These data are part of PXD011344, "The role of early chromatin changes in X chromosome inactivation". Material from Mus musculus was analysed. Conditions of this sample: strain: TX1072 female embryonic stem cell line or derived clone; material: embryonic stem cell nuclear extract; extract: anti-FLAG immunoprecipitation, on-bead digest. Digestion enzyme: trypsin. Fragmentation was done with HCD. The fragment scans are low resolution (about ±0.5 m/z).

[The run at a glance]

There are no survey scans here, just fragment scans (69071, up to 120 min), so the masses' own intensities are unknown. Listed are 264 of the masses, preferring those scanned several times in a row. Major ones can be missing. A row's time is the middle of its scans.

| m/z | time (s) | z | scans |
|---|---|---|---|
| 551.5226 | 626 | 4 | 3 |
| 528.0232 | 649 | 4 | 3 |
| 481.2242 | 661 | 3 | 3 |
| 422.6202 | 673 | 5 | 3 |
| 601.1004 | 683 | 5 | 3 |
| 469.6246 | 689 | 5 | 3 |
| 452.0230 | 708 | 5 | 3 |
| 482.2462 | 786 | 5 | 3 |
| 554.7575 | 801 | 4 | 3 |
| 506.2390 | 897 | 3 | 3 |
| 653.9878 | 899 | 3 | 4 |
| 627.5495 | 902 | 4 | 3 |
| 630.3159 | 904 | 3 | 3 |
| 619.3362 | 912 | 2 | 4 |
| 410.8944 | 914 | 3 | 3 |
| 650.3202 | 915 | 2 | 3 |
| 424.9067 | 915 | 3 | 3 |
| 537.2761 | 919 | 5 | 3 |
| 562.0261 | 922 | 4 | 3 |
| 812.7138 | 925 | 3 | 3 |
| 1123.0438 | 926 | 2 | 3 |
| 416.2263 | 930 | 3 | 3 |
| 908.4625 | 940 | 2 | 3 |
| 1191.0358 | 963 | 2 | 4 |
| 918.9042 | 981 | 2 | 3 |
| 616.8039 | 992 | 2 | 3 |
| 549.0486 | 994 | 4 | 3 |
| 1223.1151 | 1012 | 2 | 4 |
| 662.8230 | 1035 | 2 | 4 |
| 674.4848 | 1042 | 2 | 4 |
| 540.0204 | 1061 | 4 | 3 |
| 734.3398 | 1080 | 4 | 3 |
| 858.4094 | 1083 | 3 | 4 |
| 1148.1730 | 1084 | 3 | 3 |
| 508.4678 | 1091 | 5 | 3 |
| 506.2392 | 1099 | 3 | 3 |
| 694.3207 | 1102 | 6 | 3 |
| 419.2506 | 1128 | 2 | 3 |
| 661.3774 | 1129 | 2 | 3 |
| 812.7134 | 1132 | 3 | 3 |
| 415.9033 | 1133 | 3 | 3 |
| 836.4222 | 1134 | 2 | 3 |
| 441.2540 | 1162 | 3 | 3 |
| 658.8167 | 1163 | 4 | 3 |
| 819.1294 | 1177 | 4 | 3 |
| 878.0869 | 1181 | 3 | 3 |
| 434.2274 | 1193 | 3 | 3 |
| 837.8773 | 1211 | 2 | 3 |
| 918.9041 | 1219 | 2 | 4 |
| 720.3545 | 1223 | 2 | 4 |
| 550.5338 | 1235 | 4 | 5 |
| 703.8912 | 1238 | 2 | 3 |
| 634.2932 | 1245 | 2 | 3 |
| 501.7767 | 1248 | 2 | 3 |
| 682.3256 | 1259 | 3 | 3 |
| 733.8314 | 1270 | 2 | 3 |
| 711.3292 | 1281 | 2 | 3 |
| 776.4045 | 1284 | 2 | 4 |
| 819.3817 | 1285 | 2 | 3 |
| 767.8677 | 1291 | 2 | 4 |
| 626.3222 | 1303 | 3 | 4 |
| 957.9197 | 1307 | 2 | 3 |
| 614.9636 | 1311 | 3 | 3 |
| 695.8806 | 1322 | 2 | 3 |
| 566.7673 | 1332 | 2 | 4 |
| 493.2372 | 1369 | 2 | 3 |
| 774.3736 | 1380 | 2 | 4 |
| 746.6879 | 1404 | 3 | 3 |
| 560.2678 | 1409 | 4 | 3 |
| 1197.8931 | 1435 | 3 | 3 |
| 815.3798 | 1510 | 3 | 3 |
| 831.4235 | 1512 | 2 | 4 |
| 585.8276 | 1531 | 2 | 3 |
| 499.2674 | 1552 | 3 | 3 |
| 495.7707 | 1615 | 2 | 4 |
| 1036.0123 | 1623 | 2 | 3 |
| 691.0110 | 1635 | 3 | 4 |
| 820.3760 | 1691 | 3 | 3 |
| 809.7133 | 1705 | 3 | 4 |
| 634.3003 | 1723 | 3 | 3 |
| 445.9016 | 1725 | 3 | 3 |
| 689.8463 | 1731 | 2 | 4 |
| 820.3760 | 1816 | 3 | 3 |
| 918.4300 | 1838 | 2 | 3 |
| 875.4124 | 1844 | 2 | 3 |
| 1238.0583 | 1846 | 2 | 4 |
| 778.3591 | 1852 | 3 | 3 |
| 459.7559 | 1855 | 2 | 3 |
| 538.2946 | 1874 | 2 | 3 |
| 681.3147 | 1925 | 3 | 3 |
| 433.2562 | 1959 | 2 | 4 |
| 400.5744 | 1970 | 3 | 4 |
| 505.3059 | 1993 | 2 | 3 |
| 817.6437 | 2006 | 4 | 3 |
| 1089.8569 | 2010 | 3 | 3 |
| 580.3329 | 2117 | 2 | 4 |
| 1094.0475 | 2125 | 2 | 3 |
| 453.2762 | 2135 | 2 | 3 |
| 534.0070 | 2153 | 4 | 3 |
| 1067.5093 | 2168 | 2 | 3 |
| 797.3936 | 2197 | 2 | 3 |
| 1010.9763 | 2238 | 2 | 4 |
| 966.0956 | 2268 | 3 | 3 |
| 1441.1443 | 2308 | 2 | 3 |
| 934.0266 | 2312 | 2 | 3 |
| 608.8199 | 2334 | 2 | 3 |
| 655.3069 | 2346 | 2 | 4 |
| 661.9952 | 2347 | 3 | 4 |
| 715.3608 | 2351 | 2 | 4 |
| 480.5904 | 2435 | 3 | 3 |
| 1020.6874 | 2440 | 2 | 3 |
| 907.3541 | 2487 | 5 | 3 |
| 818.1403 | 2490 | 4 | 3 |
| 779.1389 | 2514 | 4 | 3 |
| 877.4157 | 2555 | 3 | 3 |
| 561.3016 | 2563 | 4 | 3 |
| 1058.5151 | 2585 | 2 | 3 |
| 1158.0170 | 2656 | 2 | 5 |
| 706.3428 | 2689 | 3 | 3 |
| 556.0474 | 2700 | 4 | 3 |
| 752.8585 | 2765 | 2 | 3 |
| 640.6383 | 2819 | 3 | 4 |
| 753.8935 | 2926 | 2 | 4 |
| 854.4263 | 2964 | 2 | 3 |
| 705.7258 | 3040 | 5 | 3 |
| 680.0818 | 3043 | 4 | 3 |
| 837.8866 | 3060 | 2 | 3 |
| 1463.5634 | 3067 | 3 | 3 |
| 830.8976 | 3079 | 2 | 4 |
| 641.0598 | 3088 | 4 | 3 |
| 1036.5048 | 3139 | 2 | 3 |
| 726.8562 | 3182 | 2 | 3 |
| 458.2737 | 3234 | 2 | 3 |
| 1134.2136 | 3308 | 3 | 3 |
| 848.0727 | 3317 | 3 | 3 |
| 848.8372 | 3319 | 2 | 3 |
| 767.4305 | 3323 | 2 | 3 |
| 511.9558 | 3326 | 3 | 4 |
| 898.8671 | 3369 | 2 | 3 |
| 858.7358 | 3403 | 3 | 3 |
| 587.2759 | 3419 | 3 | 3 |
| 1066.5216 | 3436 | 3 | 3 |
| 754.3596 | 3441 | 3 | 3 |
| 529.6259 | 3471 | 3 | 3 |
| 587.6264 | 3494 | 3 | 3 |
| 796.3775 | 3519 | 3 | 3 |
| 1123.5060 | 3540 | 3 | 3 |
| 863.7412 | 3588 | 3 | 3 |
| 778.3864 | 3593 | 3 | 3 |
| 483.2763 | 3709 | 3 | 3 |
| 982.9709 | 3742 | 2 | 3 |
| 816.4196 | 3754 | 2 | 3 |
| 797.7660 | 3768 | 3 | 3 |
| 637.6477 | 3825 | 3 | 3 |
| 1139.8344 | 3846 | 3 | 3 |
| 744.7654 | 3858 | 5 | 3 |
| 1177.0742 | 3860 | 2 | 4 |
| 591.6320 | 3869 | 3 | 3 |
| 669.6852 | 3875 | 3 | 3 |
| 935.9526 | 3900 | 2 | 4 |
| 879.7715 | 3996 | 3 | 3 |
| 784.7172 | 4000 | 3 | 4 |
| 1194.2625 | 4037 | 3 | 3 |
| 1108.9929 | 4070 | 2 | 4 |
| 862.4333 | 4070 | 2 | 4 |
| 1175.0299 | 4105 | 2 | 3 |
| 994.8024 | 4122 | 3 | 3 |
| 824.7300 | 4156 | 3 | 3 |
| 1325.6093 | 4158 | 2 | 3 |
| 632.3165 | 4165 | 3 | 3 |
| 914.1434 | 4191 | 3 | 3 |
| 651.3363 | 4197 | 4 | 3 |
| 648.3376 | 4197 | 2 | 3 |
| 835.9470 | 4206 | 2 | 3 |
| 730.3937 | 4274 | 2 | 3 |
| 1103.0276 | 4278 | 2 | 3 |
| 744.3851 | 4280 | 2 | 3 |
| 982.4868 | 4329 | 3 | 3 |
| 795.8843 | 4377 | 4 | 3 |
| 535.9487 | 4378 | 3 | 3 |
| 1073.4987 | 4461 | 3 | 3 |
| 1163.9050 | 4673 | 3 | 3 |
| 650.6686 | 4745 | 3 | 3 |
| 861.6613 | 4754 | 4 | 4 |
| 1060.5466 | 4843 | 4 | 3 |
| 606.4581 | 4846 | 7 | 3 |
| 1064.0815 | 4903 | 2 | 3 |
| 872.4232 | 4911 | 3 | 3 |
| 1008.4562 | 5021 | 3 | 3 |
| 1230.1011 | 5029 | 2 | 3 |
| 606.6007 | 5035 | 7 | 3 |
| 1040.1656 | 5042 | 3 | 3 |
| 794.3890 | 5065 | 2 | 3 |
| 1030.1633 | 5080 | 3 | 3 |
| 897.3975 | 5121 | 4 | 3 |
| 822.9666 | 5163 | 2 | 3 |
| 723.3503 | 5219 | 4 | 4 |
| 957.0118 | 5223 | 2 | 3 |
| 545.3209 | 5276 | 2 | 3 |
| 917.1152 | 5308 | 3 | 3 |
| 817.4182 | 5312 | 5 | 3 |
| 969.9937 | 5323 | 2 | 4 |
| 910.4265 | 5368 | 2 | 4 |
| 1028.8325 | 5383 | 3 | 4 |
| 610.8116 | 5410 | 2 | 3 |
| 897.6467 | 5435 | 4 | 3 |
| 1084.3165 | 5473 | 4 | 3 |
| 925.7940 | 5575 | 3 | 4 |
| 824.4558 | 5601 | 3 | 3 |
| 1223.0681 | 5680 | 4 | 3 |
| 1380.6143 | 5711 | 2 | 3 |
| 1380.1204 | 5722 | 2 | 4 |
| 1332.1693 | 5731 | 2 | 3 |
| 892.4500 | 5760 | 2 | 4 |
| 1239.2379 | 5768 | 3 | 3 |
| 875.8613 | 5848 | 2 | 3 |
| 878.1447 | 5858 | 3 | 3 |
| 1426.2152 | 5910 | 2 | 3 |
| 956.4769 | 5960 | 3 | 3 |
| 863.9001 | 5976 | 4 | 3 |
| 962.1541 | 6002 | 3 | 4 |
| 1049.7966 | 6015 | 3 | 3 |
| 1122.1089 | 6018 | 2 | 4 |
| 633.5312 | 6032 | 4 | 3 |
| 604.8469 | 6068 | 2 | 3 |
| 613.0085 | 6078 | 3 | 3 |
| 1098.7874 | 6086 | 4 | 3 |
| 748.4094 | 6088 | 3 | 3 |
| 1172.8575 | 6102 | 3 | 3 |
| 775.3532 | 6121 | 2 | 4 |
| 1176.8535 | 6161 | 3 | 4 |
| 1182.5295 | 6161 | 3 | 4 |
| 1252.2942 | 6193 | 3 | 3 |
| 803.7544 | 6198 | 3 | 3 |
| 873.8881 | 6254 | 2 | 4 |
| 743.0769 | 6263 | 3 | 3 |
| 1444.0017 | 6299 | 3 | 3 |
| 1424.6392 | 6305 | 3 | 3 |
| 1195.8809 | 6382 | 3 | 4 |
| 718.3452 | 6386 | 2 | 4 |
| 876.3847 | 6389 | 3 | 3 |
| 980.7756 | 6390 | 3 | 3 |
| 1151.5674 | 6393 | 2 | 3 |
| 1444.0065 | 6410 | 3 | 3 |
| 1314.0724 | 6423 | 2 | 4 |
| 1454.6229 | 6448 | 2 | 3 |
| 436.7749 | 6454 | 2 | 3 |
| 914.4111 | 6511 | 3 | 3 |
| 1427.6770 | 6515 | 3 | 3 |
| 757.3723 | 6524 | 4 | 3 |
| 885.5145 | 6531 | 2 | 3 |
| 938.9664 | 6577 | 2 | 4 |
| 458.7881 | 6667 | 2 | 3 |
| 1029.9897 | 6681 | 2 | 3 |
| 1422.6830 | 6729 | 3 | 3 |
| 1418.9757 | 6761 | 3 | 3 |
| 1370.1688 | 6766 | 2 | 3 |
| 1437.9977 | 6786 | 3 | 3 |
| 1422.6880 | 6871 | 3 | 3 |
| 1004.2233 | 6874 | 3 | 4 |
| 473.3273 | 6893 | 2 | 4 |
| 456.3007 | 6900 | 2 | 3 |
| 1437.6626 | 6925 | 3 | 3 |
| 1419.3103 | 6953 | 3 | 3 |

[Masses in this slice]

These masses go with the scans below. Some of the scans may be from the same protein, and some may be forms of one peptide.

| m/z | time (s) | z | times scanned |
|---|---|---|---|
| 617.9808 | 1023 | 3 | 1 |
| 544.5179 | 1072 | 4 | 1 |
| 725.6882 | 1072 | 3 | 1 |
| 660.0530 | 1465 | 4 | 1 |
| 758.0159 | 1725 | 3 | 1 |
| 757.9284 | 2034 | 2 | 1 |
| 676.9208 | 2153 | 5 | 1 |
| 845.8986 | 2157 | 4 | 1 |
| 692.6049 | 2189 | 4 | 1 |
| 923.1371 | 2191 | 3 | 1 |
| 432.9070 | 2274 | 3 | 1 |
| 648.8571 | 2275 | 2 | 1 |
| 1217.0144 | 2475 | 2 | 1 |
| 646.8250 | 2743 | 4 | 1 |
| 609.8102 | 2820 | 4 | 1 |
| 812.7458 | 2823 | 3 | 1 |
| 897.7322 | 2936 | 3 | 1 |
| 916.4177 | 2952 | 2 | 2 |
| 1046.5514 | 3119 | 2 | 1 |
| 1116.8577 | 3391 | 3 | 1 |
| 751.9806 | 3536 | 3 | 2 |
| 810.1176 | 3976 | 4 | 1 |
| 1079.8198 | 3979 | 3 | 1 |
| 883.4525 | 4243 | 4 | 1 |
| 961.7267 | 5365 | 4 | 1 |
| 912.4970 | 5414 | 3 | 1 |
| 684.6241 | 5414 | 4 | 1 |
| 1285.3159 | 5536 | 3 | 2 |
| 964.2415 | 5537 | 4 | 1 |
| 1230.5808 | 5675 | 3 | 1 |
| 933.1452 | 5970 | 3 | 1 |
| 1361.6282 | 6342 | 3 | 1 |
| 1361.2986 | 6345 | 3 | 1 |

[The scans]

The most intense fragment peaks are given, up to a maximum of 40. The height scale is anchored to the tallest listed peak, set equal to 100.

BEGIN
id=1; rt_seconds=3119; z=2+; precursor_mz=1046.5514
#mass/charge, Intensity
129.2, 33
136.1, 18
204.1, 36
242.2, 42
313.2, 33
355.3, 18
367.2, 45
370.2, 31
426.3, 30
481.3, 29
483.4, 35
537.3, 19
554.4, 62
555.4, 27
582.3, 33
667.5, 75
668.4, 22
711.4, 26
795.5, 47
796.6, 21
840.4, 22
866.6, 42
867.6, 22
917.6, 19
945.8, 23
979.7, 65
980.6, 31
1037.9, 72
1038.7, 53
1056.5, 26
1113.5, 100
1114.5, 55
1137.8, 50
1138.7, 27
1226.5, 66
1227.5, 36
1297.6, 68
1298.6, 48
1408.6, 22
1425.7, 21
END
Candidate peptides:
1. KLQLALQALGSEEETNYGK | very high
Labelled peaks:
129.2 y1-H2O
136.1 Y immonium
204.1 y2
242.2 b2
367.2 y3
370.2 b3
481.3 y4
483.4 b4
537.3 b5-NH3
554.4 b5
555.4 b5 iso1
582.3 y5
667.5 b6
668.4 b6 iso1
711.4 y6
795.5 b7
796.6 b7 iso1
840.4 y7
866.6 b8
867.6 b8 iso1
979.7 b9
980.6 b9 iso1
1037.9 prec-H2O^2
1056.5 y9
1113.5 y10
1114.5 y10 iso1
1226.5 y11
1227.5 y11 iso1
1297.6 y12
1298.6 y12 iso1
1408.6 y13-NH3
1425.7 y13

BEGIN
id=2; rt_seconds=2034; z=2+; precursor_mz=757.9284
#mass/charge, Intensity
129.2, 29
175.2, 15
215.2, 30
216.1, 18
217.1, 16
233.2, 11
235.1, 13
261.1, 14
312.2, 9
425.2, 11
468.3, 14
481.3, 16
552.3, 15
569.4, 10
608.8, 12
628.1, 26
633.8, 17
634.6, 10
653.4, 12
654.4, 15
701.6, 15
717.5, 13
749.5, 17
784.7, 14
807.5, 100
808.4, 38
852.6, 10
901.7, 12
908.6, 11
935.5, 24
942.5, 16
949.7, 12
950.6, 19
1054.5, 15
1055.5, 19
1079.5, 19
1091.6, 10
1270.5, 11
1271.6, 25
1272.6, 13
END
Candidate peptides:
1. LFYGVKPGPGVGAPR | very high
Labelled peaks:
175.2 y1
233.2 a2
261.1 b2
468.3 y10^2
481.3 b4
552.3 a5
628.1 y13^2
653.4 y7
701.6 y14^2
807.5 y9
808.4 y9 iso1
935.5 y10
942.5 b9-NH3
1091.6 y12

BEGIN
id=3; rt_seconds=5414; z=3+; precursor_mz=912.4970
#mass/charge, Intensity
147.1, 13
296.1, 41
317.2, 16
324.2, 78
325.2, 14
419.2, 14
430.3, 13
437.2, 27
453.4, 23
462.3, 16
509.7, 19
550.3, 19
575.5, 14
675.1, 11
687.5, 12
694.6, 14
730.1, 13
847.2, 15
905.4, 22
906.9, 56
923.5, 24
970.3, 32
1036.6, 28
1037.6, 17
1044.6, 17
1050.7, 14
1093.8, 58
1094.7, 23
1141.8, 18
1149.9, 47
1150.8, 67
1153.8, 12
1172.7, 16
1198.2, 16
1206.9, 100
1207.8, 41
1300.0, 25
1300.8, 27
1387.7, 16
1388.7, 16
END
Candidate peptides:
1. HWIISGQTLLQASQQDLEKELGIK | very high
Labelled peaks:
147.1 y1
296.1 a2
317.2 y3
324.2 b2
419.2 b3-H2O
430.3 y4
437.2 b3
462.3 b8^2
550.3 b4
575.5 b10^2
675.1 b12^2
687.5 y6
694.6 y12^2
730.1 y13^2
905.4 b8-H2O
923.5 b8
1036.6 b9
1037.6 b9 iso1
1044.6 y9
1093.8 y20^2
1149.9 y21^2
1153.8 b20^2
1172.7 y10
1206.9 y22^2
1300.0 y23^2
1300.8 y11
1387.7 y12
1388.7 y12 iso1

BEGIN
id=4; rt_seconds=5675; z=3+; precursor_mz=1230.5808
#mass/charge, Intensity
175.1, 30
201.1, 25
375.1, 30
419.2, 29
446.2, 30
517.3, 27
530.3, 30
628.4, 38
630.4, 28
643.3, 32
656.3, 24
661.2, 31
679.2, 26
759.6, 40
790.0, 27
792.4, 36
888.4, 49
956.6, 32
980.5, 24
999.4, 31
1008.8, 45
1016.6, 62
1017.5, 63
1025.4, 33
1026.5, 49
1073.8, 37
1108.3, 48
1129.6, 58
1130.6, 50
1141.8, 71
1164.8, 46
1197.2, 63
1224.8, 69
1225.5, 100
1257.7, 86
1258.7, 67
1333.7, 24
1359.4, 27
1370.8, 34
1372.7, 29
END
Candidate peptides:
1. TPAEDEMSLKNESLEGFEGNEDLQKELSQFFK | low
Labelled peaks:
643.3 b6
656.3 y5
1008.8 y17^2
1016.6 y26^3
1026.5 y8
1129.6 y19^2
1164.8 y30^3
1197.2 y31^3
1224.8 prec-H2O^3

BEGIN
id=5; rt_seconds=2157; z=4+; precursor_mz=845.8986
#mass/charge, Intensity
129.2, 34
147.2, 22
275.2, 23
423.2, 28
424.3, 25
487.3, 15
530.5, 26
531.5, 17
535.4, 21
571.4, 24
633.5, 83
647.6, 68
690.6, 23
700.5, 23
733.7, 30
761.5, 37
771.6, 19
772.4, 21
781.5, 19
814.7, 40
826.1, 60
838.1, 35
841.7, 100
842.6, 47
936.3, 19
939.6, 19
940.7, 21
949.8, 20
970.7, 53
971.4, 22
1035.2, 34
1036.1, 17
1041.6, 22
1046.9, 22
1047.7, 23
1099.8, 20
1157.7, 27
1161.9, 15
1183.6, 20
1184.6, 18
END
Candidate peptides:
1. RYVSGKRPDYAPMESSDEEDEEFQFIKK | high
Labelled peaks:
129.2 a1 or y1-H2O
147.2 y1
275.2 y2
530.5 b9^2
535.4 y4
647.6 b11^2 or b17^3
733.7 b19^3
761.5 b13^2
814.7 b21^3
826.1 b14^2
841.7 prec-H2O^4
939.6 y7
949.8 b24^3
970.7 b17^2
1035.2 b18^2
1041.6 b9-H2O
1099.8 b19^2
1161.9 y19^2
1183.6 y9
1184.6 y9 iso1

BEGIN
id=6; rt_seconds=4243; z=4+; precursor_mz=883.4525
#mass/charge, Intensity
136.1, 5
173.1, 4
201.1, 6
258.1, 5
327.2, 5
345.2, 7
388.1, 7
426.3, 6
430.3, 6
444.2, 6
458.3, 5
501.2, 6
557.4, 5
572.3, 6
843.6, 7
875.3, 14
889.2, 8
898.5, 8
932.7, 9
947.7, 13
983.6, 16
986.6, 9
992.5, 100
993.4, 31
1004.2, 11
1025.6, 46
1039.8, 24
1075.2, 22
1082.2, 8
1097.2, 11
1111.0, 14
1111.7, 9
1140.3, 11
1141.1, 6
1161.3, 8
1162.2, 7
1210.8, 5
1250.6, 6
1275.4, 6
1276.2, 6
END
Candidate peptides:
1. LSSGIVPVTKEVQDITSSEVETAEQRPTESWK | high
Labelled peaks:
201.1 b2
327.2 b4-H2O
345.2 b4
430.3 a5
458.3 b5
557.4 b6
889.2 y15^2
932.7 y16^2
992.5 y26^3
1025.6 y27^3
1039.8 y18^2
1082.2 y29^3
1097.2 y19^2
1111.0 y30^3
1111.7 b11
1140.3 y31^3
1161.3 y20^2
1250.6 b24^2
1275.4 y22^2

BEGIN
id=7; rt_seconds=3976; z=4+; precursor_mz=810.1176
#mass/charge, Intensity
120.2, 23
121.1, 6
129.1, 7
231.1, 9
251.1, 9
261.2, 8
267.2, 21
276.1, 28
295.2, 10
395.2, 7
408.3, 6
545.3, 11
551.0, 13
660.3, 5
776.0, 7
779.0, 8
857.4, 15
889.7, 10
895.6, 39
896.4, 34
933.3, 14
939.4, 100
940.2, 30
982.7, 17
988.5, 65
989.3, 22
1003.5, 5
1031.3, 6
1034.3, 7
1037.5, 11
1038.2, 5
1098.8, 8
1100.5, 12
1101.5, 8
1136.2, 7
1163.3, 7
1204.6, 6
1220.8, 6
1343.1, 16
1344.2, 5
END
Candidate peptides:
1. GAFFMDEDEEVYKRDFSAPTLEDHFNK | very high
Labelled peaks:
120.2 F immonium
261.2 y2
276.1 b3
408.3 y3
545.3 y4
551.0 y9^2
660.3 y5
776.0 y19^3
857.4 y21^3
889.7 y22-H2O^3 or y22-NH3^3
895.6 y22^3
933.3 y23-H2O^3
939.4 y23^3
988.5 y24^3
1003.5 y8
1037.5 y25^3
1098.8 y18^2
1100.5 y9
1101.5 y9 iso1
1163.3 y19^2
1220.8 y20^2

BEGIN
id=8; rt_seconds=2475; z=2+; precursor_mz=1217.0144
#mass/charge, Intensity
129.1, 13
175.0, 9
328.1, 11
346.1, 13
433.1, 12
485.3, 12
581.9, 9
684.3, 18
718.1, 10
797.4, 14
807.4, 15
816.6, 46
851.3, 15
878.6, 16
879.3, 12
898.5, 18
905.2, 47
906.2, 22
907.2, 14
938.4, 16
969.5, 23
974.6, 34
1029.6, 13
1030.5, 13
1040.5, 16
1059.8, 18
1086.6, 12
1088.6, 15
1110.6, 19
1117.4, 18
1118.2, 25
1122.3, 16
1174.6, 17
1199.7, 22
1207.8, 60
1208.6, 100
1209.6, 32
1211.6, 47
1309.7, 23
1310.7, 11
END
Candidate peptides:
1. SSEESESDSGETPAAATLTTS[+79.9663]PAK | high
2. SSEESESDSGETPAAATLTT[+79.9663]SPAK | very low
The peaks do not settle the modification site.
Labelled peaks for the first candidate:
129.1 y1-H2O
175.0 b2
433.1 b4
485.3 y5-H3PO4
684.3 y6
797.4 y7
851.3 b8
898.5 y8
938.4 b9
969.5 y9
1040.5 y10
1110.6 y12-H3PO4
1207.8 prec-H2O^2
1208.6 y12
1209.6 y12 iso1
1211.6 y13-H3PO4
1309.7 y13
1310.7 y13 iso1

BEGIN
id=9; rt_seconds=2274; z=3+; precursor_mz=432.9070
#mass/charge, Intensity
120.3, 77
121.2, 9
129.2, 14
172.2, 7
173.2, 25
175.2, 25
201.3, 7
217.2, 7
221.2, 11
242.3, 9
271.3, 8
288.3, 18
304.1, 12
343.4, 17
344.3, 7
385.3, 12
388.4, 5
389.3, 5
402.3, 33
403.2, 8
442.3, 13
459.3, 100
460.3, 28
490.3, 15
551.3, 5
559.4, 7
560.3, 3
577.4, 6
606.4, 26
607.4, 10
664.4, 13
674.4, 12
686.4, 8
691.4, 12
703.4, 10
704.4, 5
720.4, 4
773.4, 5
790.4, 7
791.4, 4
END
Candidate peptides:
1. KLTFSNFGNLR | very high
Labelled peaks:
120.3 F immonium
172.2 b3^2
175.2 y1
242.3 b2
271.3 y2-NH3
288.3 y2
304.1 y5^2
343.4 b3
385.3 y3-NH3
402.3 y3
403.2 y3 iso1
442.3 y4-NH3
459.3 y4
460.3 y4 iso1
490.3 b4
559.4 b5-H2O
577.4 b5
606.4 y5
607.4 y5 iso1
674.4 b6-NH3
691.4 b6
703.4 y6-NH3
704.4 y6-NH3 iso1
720.4 y6
790.4 y7-NH3
791.4 y7-NH3 iso1

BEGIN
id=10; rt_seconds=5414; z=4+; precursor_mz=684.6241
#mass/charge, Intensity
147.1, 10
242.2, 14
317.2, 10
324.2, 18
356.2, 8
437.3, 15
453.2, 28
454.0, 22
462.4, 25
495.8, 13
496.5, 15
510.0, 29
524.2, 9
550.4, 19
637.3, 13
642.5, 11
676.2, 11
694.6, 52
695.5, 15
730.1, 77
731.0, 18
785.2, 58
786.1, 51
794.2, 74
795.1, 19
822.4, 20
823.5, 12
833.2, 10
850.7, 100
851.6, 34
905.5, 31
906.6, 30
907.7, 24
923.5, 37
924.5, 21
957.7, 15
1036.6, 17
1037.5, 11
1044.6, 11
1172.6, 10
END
Same neutral mass as scan 3, at another charge and at about the same time. Shared peaks include that scan's b8^2, b9, y1, y3, y9, y10, y12^2 and y13^2.
Candidate peptides:
1. HWIISGQTLLQASQQDLEKELGIK | very high
Labelled peaks:
147.1 y1
242.2 y2-H2O
317.2 y3
324.2 b2
437.3 b3
462.4 b8^2
550.4 b4
637.3 b5
694.6 y12^2
730.1 y13^2
794.2 y14^2
822.4 b7
823.5 b7 iso1
850.7 y15^2
905.5 b8-H2O
923.5 b8
924.5 b8 iso1
957.7 y17^2
1036.6 b9
1037.5 b9 iso1
1044.6 y9
1172.6 y10

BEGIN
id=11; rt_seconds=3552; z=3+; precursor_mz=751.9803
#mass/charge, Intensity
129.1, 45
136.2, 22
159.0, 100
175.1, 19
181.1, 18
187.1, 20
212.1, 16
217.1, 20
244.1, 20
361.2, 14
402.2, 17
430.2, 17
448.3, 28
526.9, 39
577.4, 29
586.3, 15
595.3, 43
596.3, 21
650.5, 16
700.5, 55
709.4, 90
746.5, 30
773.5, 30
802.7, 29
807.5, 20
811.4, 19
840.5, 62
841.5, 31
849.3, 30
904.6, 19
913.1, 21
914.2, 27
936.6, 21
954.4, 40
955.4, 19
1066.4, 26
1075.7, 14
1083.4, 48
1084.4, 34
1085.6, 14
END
Candidate peptides: no confident match

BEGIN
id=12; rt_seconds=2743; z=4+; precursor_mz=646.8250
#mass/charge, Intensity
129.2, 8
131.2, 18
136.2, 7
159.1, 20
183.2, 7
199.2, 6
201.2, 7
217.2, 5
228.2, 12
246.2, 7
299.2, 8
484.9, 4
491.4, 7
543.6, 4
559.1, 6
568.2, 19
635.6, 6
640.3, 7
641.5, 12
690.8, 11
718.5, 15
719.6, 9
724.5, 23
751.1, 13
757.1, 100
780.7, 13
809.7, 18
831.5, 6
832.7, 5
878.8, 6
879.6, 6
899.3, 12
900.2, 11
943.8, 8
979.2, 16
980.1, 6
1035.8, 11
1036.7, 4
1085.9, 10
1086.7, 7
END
Candidate peptides:
1. SASAPTLAETEKETAEHLNLAGTSR | very high
Labelled peaks:
131.2 a2
159.1 b2
228.2 b3-H2O
246.2 b3
299.2 b4-H2O
484.9 y9^2
491.4 y5
635.6 y12^2
690.8 y19^3 or y13-H2O^2
718.5 y7
719.6 y7 iso1
724.5 y20^3
757.1 y21^3
780.7 y22^3
831.5 y8
943.8 y17^2
979.2 y18^2
1035.8 y19^2
1085.9 y20^2

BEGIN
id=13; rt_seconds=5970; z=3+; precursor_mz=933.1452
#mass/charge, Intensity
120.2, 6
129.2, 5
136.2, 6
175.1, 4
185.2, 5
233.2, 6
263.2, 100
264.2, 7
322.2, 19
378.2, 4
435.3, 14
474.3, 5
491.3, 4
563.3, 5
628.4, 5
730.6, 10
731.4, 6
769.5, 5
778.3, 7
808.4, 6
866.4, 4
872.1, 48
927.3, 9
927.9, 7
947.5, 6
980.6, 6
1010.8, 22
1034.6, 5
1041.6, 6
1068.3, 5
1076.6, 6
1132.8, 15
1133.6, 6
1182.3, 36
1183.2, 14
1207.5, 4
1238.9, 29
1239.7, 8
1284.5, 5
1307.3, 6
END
Candidate peptides:
1. ALHLVEDLRGLLEMMETDEKEGLR | very high
Labelled peaks:
175.1 y1
185.2 b2
322.2 b3
435.3 b4
474.3 y4
730.6 b13^2
778.3 b7
872.1 y22^3
927.3 prec-H2O^3
947.5 y8
1010.8 y17^2
1068.3 y18^2
1132.8 y19^2
1182.3 y20^2
1207.5 y10
1238.9 y21^2
1307.3 y22^2

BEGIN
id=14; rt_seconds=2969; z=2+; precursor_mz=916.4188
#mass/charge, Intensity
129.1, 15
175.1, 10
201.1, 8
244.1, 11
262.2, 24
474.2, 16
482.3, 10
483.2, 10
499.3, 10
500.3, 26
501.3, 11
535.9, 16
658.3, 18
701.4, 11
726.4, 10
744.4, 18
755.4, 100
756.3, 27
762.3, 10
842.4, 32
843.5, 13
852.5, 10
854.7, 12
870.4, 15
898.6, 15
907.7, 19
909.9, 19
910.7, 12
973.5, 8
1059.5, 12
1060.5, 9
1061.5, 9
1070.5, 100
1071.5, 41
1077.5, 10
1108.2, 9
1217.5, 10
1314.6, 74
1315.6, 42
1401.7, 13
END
Candidate peptides:
1. GSQGTSPFPMSPPSPDSR | very high
Labelled peaks:
175.1 y1
244.1 y2-H2O
262.2 y2
474.2 y4
500.3 b6-H2O
535.9 y10^2
658.3 y6
701.4 y13^2
744.4 b8-H2O
755.4 y7
756.3 y7 iso1
762.3 b8
842.4 y8
843.5 y8 iso1
907.7 prec-H2O^2
973.5 y9
1059.5 b11-H2O
1070.5 y10
1071.5 y10 iso1
1077.5 b11
1217.5 y11
1314.6 y12
1315.6 y12 iso1
1401.7 y13

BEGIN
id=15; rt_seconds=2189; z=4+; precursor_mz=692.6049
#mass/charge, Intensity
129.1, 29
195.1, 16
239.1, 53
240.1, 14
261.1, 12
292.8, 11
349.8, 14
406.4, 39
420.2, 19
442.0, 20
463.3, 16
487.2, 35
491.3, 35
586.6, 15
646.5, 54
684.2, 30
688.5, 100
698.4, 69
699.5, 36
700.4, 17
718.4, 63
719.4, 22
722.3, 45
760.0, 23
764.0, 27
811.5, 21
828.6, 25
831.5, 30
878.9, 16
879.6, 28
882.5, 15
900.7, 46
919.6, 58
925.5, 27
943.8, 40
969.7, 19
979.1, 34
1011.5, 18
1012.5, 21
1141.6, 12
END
Candidate peptides:
1. RTASAPNLAETEKETAEHLNLAGTSR | very high
Labelled peaks:
129.1 a1
292.8 b6^2
349.8 b7^2
406.4 b8^2
420.2 y4
442.0 b9^2
487.2 b5
491.3 y5
586.6 y16^3
646.5 b18^3
684.2 b19^3
698.4 b7
699.5 b7 iso1
718.4 y7
719.4 y7 iso1
722.3 b20^3
760.0 b21^3
764.0 y14^2
811.5 b8
828.6 y15^2
831.5 y8
878.9 y16^2
882.5 b9
900.7 b17^2
943.8 y17^2
979.1 y18^2
1011.5 b10

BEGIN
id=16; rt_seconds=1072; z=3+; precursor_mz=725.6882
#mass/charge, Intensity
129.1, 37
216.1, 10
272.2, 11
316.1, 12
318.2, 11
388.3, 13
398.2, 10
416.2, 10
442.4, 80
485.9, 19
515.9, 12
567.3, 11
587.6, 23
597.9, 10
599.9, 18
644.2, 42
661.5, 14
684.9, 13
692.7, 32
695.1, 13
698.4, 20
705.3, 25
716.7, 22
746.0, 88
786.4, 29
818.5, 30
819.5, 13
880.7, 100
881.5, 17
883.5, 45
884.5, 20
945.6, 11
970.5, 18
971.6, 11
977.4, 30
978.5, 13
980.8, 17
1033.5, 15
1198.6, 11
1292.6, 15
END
Candidate peptides:
1. SKGSQGTSPFPMSPPSPDSRK | high
Labelled peaks:
129.1 y1-H2O
216.1 b2
442.4 y8^2
485.9 y9^2
599.9 y11^2
695.1 b14^2
705.3 a8
786.4 y7
883.5 y8
884.5 y8 iso1
970.5 y9
971.6 y9 iso1
977.4 b10
978.5 b10 iso1
980.8 y19^2
1198.6 y11
1292.6 b13

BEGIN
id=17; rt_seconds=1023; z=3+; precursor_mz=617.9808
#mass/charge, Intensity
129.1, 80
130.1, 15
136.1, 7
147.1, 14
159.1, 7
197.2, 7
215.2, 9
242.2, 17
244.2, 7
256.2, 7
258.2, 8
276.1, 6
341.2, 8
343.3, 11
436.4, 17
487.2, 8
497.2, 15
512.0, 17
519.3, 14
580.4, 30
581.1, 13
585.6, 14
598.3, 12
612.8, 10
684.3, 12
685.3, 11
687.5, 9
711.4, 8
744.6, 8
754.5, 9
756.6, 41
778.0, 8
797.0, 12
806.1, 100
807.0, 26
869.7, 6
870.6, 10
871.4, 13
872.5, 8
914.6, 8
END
Candidate peptides:
1. LKVNEMDGERLQYEK | high
Labelled peaks:
129.1 y1-H2O
136.1 Y immonium
147.1 y1
242.2 b2
258.2 y2-H2O
276.1 y2
341.2 b3
512.0 y8^2
580.4 y14^3
756.6 y12^2
797.0 y13-H2O^2
806.1 y13^2

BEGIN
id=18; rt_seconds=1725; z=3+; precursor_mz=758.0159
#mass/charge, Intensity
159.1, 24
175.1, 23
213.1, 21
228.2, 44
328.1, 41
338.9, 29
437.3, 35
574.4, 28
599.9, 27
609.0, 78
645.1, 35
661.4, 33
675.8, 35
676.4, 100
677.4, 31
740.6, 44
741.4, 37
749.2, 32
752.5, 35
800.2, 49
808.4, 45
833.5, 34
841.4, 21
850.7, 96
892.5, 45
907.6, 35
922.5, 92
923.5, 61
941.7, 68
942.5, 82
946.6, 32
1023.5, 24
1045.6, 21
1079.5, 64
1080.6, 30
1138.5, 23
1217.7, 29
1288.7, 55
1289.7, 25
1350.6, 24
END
Candidate peptides:
1. RSQSTTFNPDDMSEPEFKR | very high
Labelled peaks:
175.1 y1
338.9 y5^2
661.4 b6
675.8 y11^2
676.4 y5
677.4 y5 iso1
808.4 b7
892.5 y7
907.6 y15^2
922.5 b8
923.5 b8 iso1
1023.5 y8
1138.5 y9
1350.6 y11

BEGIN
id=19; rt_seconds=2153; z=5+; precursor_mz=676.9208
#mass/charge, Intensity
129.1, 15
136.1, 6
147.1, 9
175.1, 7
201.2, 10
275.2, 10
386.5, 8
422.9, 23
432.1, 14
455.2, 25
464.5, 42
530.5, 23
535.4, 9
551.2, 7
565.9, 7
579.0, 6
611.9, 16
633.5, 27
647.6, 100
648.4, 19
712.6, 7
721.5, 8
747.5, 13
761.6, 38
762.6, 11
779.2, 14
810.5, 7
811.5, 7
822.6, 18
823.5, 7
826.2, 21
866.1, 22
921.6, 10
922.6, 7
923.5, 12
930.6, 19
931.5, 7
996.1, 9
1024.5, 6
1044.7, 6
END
Same neutral mass as scan 5, at another charge and at about the same time. The peaks in common include that scan's b9^2, b13^2, b14^2, y1, y2 and y4.
Candidate peptides:
1. RYVSGKRPDYAPMESSDEEDEEFQFIKK | high
Labelled peaks:
129.1 a1 or y1-H2O
136.1 Y immonium
147.1 y1
275.2 y2
530.5 b9^2
535.4 y4
551.2 b14^3
611.9 b10^2
647.6 b11^2 or b17^3
721.5 y11^2
761.6 b13^2
779.2 y12^2
810.5 y6
822.6 y13^2
826.2 b14^2
866.1 y14^2
921.6 y15-H2O^2 or y7-H2O
930.6 y15^2
996.1 y16^2
1044.7 y17^2

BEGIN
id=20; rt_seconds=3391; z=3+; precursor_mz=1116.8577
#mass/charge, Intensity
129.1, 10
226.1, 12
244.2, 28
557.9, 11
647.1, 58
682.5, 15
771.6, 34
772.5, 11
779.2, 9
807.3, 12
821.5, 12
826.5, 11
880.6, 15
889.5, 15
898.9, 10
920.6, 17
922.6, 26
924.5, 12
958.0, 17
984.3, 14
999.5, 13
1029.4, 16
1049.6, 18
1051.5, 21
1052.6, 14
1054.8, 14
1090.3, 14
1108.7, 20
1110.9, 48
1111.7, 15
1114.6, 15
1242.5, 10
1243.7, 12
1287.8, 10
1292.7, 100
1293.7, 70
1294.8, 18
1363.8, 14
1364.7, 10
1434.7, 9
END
Candidate peptides:
1. DSNTSYTETKDPSCGQEAAAPSGPQLQVLEPK | high
Labelled peaks:
129.1 y1-H2O
226.1 y2-H2O
244.2 y2
647.1 y12^2
682.5 y13^2
826.5 y7
922.6 b17^2
958.0 b18^2
999.5 b9
1029.4 b20^2
1049.6 y30^3
1051.5 y9
1052.6 y9 iso1
1108.7 y10
1110.9 prec-H2O^3
1242.5 b11
1292.7 y12
1293.7 y12 iso1
1363.8 y13
1364.7 y13 iso1
1434.7 y14

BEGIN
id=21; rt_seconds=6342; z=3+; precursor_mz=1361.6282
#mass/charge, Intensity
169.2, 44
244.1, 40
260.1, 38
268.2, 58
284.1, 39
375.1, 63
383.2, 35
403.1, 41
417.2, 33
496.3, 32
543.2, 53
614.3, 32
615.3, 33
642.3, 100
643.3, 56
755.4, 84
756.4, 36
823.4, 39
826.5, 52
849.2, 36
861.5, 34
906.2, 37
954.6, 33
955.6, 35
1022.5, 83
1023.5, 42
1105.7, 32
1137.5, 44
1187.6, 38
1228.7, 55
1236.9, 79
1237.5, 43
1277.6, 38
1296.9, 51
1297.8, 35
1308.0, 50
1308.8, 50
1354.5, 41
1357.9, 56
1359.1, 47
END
Candidate peptides:
1. MQDPAVLAQGQDSECEGLFHSSSISTLLDAQGFSDLER with an M+1 precursor | moderate
2. MQDPAVLAQ[+0.9840]GQDSECEGLFHSSSISTLLDAQGFSDLER | very low
3. MQDPAVLAQGQ[+0.9840]DSECEGLFHSSSISTLLDAQGFSDLER | very low
Labelled peaks for the first candidate:
260.1 b2
375.1 b3
417.2 y3
543.2 b5
642.3 b6
643.3 b6 iso1
755.4 b7
756.4 b7 iso1
823.4 y7
826.5 b8
954.6 b9
1022.5 y9
1023.5 y9 iso1
1105.7 y20^2
1137.5 y10
1236.9 y35^3
1237.5 b12-NH3

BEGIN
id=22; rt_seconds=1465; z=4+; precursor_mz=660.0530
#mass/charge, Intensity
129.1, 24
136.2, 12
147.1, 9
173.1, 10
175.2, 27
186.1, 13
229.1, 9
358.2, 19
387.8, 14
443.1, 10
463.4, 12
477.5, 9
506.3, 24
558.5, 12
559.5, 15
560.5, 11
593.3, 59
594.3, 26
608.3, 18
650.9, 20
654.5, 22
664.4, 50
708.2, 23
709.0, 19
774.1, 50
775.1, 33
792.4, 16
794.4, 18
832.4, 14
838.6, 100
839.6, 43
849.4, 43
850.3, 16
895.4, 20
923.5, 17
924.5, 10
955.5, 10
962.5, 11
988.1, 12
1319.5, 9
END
Candidate peptides:
1. KKHEDGEEYVCPMELGQASGSSQK | very high
Labelled peaks:
129.1 y1-H2O or b2^2
136.2 Y immonium
147.1 y1
477.5 b8^2
506.3 y5
593.3 y6
594.3 y6 iso1
608.3 b10^2
664.4 y7
708.2 b12^2
774.1 b13^2
792.4 y8
794.4 y22^3
832.4 y9-NH3
838.6 b14^2
849.4 y9
850.3 y9 iso1
923.5 b16^2
962.5 y10
1319.5 y13

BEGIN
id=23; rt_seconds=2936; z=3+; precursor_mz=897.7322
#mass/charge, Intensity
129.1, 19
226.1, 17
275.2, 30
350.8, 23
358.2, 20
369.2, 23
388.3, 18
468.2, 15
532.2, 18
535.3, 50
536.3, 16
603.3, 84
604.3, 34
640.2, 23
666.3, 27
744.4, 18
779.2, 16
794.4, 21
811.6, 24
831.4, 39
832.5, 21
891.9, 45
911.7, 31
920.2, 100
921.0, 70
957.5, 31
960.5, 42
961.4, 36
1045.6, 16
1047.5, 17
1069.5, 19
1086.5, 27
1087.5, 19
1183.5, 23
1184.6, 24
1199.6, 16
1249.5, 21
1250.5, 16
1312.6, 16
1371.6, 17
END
Compared with scan 19, this peptide measures about 689.39 Da lighter. The peaks in common include that scan's y2, y4 and y12^2.
Candidate peptides:
1. RPDYAPMESSDEEDEEFQ[+0.9840]FIKK | high
Labelled peaks:
129.1 a1 or y1-H2O
226.1 a2
275.2 y2
350.8 b6^2
369.2 b3
388.3 y3
532.2 b4
535.3 y4
536.3 y4 iso1
603.3 b5
604.3 b5 iso1
779.2 y12^2
794.4 y6-NH3
811.6 y6
831.4 b7
832.5 b7 iso1
891.9 prec-H2O^3
960.5 b8
1047.5 b9
1069.5 y8
1184.6 y9
1249.5 b11
1250.5 b11 iso1

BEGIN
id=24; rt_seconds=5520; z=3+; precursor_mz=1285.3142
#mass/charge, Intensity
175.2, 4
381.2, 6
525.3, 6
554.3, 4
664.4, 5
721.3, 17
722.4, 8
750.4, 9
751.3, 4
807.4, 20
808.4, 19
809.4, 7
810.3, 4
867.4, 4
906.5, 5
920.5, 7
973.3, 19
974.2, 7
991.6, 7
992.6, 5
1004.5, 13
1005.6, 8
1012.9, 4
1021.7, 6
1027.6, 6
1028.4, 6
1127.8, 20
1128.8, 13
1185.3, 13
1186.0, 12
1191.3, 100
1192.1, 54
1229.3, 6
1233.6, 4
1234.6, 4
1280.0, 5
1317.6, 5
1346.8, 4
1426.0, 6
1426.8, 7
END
Candidate peptides:
1. LGLPPGEGSPVPGNAEAGPPDPDESAVLLEAIGPVHQNR | high
Labelled peaks:
175.2 y1
381.2 b4
554.3 y4
664.4 b7
721.3 b8
722.4 b8 iso1
750.4 y6
751.3 y6 iso1
807.4 y7
920.5 y8
973.3 y18^2
991.6 y9
992.6 y9 iso1
1004.5 b11
1005.6 b11 iso1
1127.8 y21^2
1185.3 y36-H2O^3 or y36-NH3^3
1192.1 y23^2
1233.6 y11
1234.6 y11 iso1
1346.8 y12
1426.0 y28^2

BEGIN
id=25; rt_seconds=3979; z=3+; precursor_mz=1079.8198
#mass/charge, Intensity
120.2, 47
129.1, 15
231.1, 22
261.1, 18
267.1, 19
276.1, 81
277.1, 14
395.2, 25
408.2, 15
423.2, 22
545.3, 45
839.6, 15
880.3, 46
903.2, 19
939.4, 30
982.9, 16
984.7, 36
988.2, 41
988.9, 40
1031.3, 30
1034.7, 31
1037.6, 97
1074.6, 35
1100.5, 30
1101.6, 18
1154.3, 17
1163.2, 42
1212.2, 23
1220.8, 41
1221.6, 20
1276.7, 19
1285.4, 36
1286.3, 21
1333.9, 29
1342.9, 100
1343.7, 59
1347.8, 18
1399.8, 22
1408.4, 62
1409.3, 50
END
The same neutral mass as scan 7, in a different charge state and at about the same time. The peaks in common include that scan's y3, y4, y9, y19^2, y20^2, y23^3, y24^3 and y25^3.
Candidate peptides:
1. GAFFMDEDEEVYKRDFSAPTLEDHFNK | very high
Labelled peaks:
120.2 F immonium
129.1 b2
261.1 y2
276.1 b3
395.2 y6^2 or a4
408.2 y3
423.2 b4
545.3 y4
903.2 y15^2
939.4 y23^3
984.7 y16^2
988.2 y24^3
1031.3 b26^3 or y25-H2O^3
1037.6 y25^3
1100.5 y9
1101.6 y9 iso1
1163.2 y19^2
1220.8 y20^2
1285.4 y21^2
1333.9 y22-H2O^2 or y22-NH3^2
1342.9 y22^2
1408.4 y23^2

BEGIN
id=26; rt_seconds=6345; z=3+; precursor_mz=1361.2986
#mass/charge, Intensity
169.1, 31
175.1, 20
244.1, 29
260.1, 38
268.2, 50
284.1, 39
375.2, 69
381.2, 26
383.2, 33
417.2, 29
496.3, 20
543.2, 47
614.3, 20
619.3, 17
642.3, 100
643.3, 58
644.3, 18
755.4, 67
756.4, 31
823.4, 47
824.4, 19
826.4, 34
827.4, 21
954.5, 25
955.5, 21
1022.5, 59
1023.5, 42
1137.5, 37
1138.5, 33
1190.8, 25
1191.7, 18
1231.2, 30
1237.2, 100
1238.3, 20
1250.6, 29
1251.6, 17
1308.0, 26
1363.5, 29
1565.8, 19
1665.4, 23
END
Candidate peptides:
1. MQDPAVLAQGQDSECEGLFHSSSISTLLDAQGFSDLER | high
Labelled peaks:
175.1 y1
260.1 b2
375.2 b3
417.2 y3
543.2 b5
614.3 a6
619.3 y5
642.3 b6
755.4 b7
756.4 b7 iso1
823.4 y7
824.4 y7 iso1
826.4 b8
827.4 b8 iso1
954.5 b9
1022.5 y9
1023.5 y9 iso1
1137.5 y10
1138.5 y10 iso1
1190.8 y22^2
1250.6 y11
1251.6 y11 iso1
1363.5 y12

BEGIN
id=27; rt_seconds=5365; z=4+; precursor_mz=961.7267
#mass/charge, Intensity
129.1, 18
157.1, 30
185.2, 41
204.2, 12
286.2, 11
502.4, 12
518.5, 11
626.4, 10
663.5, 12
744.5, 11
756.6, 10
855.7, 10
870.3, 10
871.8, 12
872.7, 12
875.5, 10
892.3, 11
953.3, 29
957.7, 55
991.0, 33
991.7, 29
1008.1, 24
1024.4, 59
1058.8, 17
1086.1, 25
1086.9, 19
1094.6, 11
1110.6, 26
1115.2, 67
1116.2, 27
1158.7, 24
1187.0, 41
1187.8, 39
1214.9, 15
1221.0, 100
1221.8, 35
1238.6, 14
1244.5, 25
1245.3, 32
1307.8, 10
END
Candidate peptides:
1. IATSESWVLEDLKQQTFEEVADSSDYKLEGLQGK | very high
Labelled peaks:
129.1 y1-H2O
157.1 a2
185.2 b2
204.2 y2
286.2 b3
502.4 y5 or b5
518.5 y9^2
744.5 y7
871.8 y23^3
872.7 y8
953.3 y25^3
991.0 y26^3
1008.1 y18^2
1058.8 y19^2
1086.1 y28^3
1115.2 y29^3 or b29^3
1158.7 b20-H2O^2
1187.0 y21^2 or y31^3
1221.0 y32^3
1244.5 y33^3

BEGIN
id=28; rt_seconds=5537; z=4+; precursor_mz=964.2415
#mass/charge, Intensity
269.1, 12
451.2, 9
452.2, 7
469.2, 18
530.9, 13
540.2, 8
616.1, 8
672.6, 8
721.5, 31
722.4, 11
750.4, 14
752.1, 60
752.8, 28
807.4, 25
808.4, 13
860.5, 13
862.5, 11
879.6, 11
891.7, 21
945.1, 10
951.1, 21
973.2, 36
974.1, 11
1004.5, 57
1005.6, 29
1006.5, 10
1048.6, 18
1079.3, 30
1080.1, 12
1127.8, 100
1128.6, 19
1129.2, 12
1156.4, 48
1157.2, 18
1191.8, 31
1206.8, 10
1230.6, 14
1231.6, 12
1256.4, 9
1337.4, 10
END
The same neutral mass as scan 24, at another charge and at about the same time. Shared peaks include scan 24's b8, b11, y6, y7, y18^2, y21^2 and y23^2.
Candidate peptides:
1. LGLPPGEGSPVPGNAEAGPPDPDESAVLLEAIGPVHQNR | high
Labelled peaks:
721.5 b8
722.4 b8 iso1
750.4 y6
752.1 y21^3
807.4 y7
951.1 y28^3
973.2 y18^2
1004.5 b11
1005.6 b11 iso1
1079.3 y20^2
1127.8 y21^2
1156.4 y22^2
1191.8 y23^2
1256.4 y24^2

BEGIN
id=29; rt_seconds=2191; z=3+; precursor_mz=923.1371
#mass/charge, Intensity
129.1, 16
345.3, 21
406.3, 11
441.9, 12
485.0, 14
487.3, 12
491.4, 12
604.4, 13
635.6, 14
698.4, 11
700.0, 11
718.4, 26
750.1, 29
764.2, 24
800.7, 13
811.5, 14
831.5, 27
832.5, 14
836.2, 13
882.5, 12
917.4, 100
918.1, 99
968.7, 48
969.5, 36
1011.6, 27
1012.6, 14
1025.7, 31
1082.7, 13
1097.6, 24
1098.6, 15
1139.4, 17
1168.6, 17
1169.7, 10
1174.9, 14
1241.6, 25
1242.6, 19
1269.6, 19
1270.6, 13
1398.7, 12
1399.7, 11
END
The same neutral mass as scan 15, at another charge and at about the same time. Shared peaks include scan 15's b8^2, b9, b9^2, b10, y5, y7, y8 and y14^2.
Candidate peptides:
1. RTASAPNLAETEKETAEHLNLAGTSR | very high
Labelled peaks:
129.1 a1
345.3 y3-H2O
406.3 b8^2
441.9 b9^2
485.0 y9^2
487.3 b5
491.4 y5
604.4 y6
635.6 y12^2
698.4 b7
700.0 y13^2
718.4 y7
750.1 b14^2
764.2 y14^2
800.7 b15^2
811.5 b8
831.5 y8
832.5 y8 iso1
836.2 b16^2 or b24^3
882.5 b9
917.4 prec-H2O^3
968.7 y9
969.5 y9 iso1
1011.6 b10
1012.6 b10 iso1
1025.7 b19^2
1082.7 b20^2
1097.6 y10
1098.6 y10 iso1
1139.4 b21^2
1168.6 y11
1169.7 y11 iso1
1174.9 b22^2
1241.6 b12
1242.6 b12 iso1
1269.6 y12
1270.6 y12 iso1
1398.7 y13
1399.7 y13 iso1

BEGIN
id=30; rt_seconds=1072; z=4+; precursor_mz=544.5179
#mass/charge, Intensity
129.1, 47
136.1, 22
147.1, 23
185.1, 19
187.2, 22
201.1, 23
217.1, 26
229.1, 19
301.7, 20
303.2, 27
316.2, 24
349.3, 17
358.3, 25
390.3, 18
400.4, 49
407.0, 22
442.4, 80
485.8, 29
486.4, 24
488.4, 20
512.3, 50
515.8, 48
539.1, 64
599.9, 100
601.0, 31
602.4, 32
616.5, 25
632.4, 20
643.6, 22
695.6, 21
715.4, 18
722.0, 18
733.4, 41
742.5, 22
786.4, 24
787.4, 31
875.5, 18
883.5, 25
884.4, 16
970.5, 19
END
The same neutral mass as scan 16, at another charge and at about the same time. The peaks in common include scan 16's b14^2, y7, y8, y8^2, y9, y9^2 and y11^2.
Candidate peptides:
1. SKGSQGTSPFPMSPPSPDSRK | very high
Labelled peaks:
129.1 y1-H2O
147.1 y1
301.7 y5^2
303.2 y2
390.3 y3
400.4 y11^3
442.4 y8^2
485.8 y9^2
599.9 y11^2
602.4 y5
695.6 b14^2
715.4 b8-H2O
722.0 y13^2
733.4 b8
786.4 y7
787.4 b16^2
883.5 y8
884.4 y8 iso1
970.5 y9

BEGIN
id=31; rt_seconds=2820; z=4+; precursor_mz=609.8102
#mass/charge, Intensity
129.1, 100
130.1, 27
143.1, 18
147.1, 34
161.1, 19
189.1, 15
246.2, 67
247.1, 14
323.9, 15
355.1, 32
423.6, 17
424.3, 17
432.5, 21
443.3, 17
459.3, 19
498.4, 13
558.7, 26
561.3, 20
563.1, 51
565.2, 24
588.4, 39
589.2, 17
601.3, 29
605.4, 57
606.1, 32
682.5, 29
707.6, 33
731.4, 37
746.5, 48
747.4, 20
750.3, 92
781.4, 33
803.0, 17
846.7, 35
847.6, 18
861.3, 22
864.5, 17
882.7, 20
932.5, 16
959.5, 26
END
Candidate peptides:
1. STKDELASLKEQLEEKECEVK | very high
Labelled peaks:
129.1 y1-H2O
147.1 y1
161.1 a2
189.1 b2
246.2 y2
561.3 b5
588.4 y15^3
605.4 prec-H2O^4
682.5 y11^2
707.6 y18^3
731.4 b19^3
746.5 y12^2
750.3 y19^3
803.0 y13^2
846.7 y14^2
864.5 y7

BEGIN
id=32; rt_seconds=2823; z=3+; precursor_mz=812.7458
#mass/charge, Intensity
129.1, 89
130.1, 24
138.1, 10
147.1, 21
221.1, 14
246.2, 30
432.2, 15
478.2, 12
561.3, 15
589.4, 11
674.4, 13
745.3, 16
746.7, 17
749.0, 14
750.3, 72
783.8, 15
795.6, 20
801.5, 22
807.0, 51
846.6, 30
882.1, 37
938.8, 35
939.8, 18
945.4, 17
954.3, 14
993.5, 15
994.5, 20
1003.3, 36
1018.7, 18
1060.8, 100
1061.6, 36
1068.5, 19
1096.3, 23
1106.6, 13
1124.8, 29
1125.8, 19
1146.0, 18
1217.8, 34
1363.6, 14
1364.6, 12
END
The same neutral mass as scan 31, at another charge and at about the same time. Shared peaks include scan 31's b5, y1, y2, y12^2, y14^2 and y19^3.
Candidate peptides:
1. STKDELASLKEQLEEKECEVK | very high
Labelled peaks:
129.1 y1-H2O
147.1 y1
246.2 y2
432.2 b4
478.2 y4
561.3 b5
589.4 y5-H2O
674.4 b6
745.3 b7
746.7 y12^2
750.3 y19^3
783.8 y20^3
807.0 prec-H2O^3
846.6 y14^2
882.1 y15^2
938.8 y16^2
945.4 b9
993.5 y8
1003.3 y17^2
1060.8 y18^2
1096.3 b19^2
1106.6 y9
1124.8 y19^2
1146.0 b20^2
1363.6 y11
1364.6 y11 iso1

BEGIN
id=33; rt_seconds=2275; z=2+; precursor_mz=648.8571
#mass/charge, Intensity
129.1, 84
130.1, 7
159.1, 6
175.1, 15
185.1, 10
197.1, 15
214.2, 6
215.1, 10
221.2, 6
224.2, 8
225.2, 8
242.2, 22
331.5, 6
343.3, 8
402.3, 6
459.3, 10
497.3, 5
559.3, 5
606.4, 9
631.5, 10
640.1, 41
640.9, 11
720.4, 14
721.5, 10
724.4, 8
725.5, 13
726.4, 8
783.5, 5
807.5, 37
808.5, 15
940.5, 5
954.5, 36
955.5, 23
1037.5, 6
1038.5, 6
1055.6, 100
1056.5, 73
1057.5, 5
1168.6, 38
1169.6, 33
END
The same neutral mass as scan 9, in a different charge state and at about the same time. Recurring here: scan 9's b2, b3, y1, y3, y4, y5 and y6.
Candidate peptides:
1. KLTFSNFGNLR | very high
Labelled peaks:
175.1 y1
214.2 a2
224.2 b2-H2O
242.2 b2
343.3 b3
402.3 y3
459.3 y4
559.3 b5-H2O
606.4 y5
640.1 prec-H2O^2
720.4 y6
807.5 y7
808.5 y7 iso1
954.5 y8
955.5 y8 iso1
1037.5 y9-H2O
1038.5 y9-NH3
1055.6 y9
1056.5 y9 iso1
1168.6 y10
1169.6 y10 iso1

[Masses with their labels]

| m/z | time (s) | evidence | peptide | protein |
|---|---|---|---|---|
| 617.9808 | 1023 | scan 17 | LKVNEMDGERLQYEK | Ppfibp1 |
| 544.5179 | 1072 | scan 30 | SKGSQGTSPFPMSPPSPDSRK | Ppfibp1 |
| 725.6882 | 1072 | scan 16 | SKGSQGTSPFPMSPPSPDSRK | Ppfibp1 |
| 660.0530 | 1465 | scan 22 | KKHEDGEEYVCPMELGQASGSSQK | Ppfibp1 |
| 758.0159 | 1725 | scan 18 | RSQSTTFNPDDMSEPEFKR | Ppfibp1 |
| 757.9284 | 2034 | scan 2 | LFYGVKPGPGVGAPR | Ppp1r18 |
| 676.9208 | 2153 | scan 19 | RYVSGKRPDYAPMESSDEEDEEFQFIKK | Mfap1a |
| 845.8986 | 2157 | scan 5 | RYVSGKRPDYAPMESSDEEDEEFQFIKK | Mfap1a |
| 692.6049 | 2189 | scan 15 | RTASAPNLAETEKETAEHLNLAGTSR | Ppfibp1 |
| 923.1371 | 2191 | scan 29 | RTASAPNLAETEKETAEHLNLAGTSR | Ppfibp1 |
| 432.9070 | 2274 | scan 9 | KLTFSNFGNLR | Ppfibp1 |
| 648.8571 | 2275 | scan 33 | KLTFSNFGNLR | Ppfibp1 |
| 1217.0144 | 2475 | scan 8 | SSEESESDSGETPAAATLTTS[+79.9663]PAK (site uncertain) | Tcof1 |
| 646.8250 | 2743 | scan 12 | SASAPTLAETEKETAEHLNLAGTSR | a variant or close relative of Ppfibp1 |
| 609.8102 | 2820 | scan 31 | STKDELASLKEQLEEKECEVK | Ppfibp1 |
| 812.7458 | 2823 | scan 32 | STKDELASLKEQLEEKECEVK | Ppfibp1 |
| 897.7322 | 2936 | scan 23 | RPDYAPMESSDEEDEEFQ[+0.9840]FIKK | Mfap1a |
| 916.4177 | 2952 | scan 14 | GSQGTSPFPMSPPSPDSR | Ppfibp1 |
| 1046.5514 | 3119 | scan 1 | KLQLALQALGSEEETNYGK | Ppfibp1 |
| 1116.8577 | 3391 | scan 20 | DSNTSYTETKDPSCGQEAAAPSGPQLQVLEPK | Acin1 |
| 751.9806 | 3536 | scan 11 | no label | - |
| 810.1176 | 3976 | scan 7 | GAFFMDEDEEVYKRDFSAPTLEDHFNK | Mfap1a |
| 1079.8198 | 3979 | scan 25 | GAFFMDEDEEVYKRDFSAPTLEDHFNK | Mfap1a |
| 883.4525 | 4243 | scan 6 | LSSGIVPVTKEVQDITSSEVETAEQRPTESWK | Ppp1r18 |
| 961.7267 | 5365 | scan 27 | IATSESWVLEDLKQQTFEEVADSSDYKLEGLQGK | Alms1 |
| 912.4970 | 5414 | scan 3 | HWIISGQTLLQASQQDLEKELGIK | Ppfibp1 |
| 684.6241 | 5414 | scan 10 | HWIISGQTLLQASQQDLEKELGIK | Ppfibp1 |
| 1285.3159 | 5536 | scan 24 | LGLPPGEGSPVPGNAEAGPPDPDESAVLLEAIGPVHQNR | Ppp1r18 |
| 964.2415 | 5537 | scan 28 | LGLPPGEGSPVPGNAEAGPPDPDESAVLLEAIGPVHQNR | Ppp1r18 |
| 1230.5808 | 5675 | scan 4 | TPAEDEMSLKNESLEGFEGNEDLQKELSQFFK (uncertain) | Alms1, if the peptide is right |
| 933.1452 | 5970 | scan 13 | ALHLVEDLRGLLEMMETDEKEGLR | Ppfibp1 |
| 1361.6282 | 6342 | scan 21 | MQDPAVLAQGQDSECEGLFHSSSISTLLDAQGFSDLER with an M+1 precursor (modification uncertain) | Ppfibp1 |
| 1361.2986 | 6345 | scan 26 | MQDPAVLAQGQDSECEGLFHSSSISTLLDAQGFSDLER | Ppfibp1 |

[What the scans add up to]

- Scans 1, 3, 9, 10, 12, 13, 14, 15, 16, 17, 18, 21, 22, 26, 29, 30, 31, 32 and 33: 13 peptides of Liprin-beta-1 (Ppfibp1, Q8C8U0) or of its close relatives.
- Scans 2, 6, 24 and 28: 3 peptides of Phostensin (Ppp1r18, Q8BQ30). These scans cover residues 51-89, 283-314 and 432-446 of its 594 residues.
- Scans 5, 7, 19, 23 and 25: 3 peptides of Microfibrillar-associated protein 1A (Mfap1a, C0HKD8). These scans cover residues 38-65 and 345-371 of its 439 residues.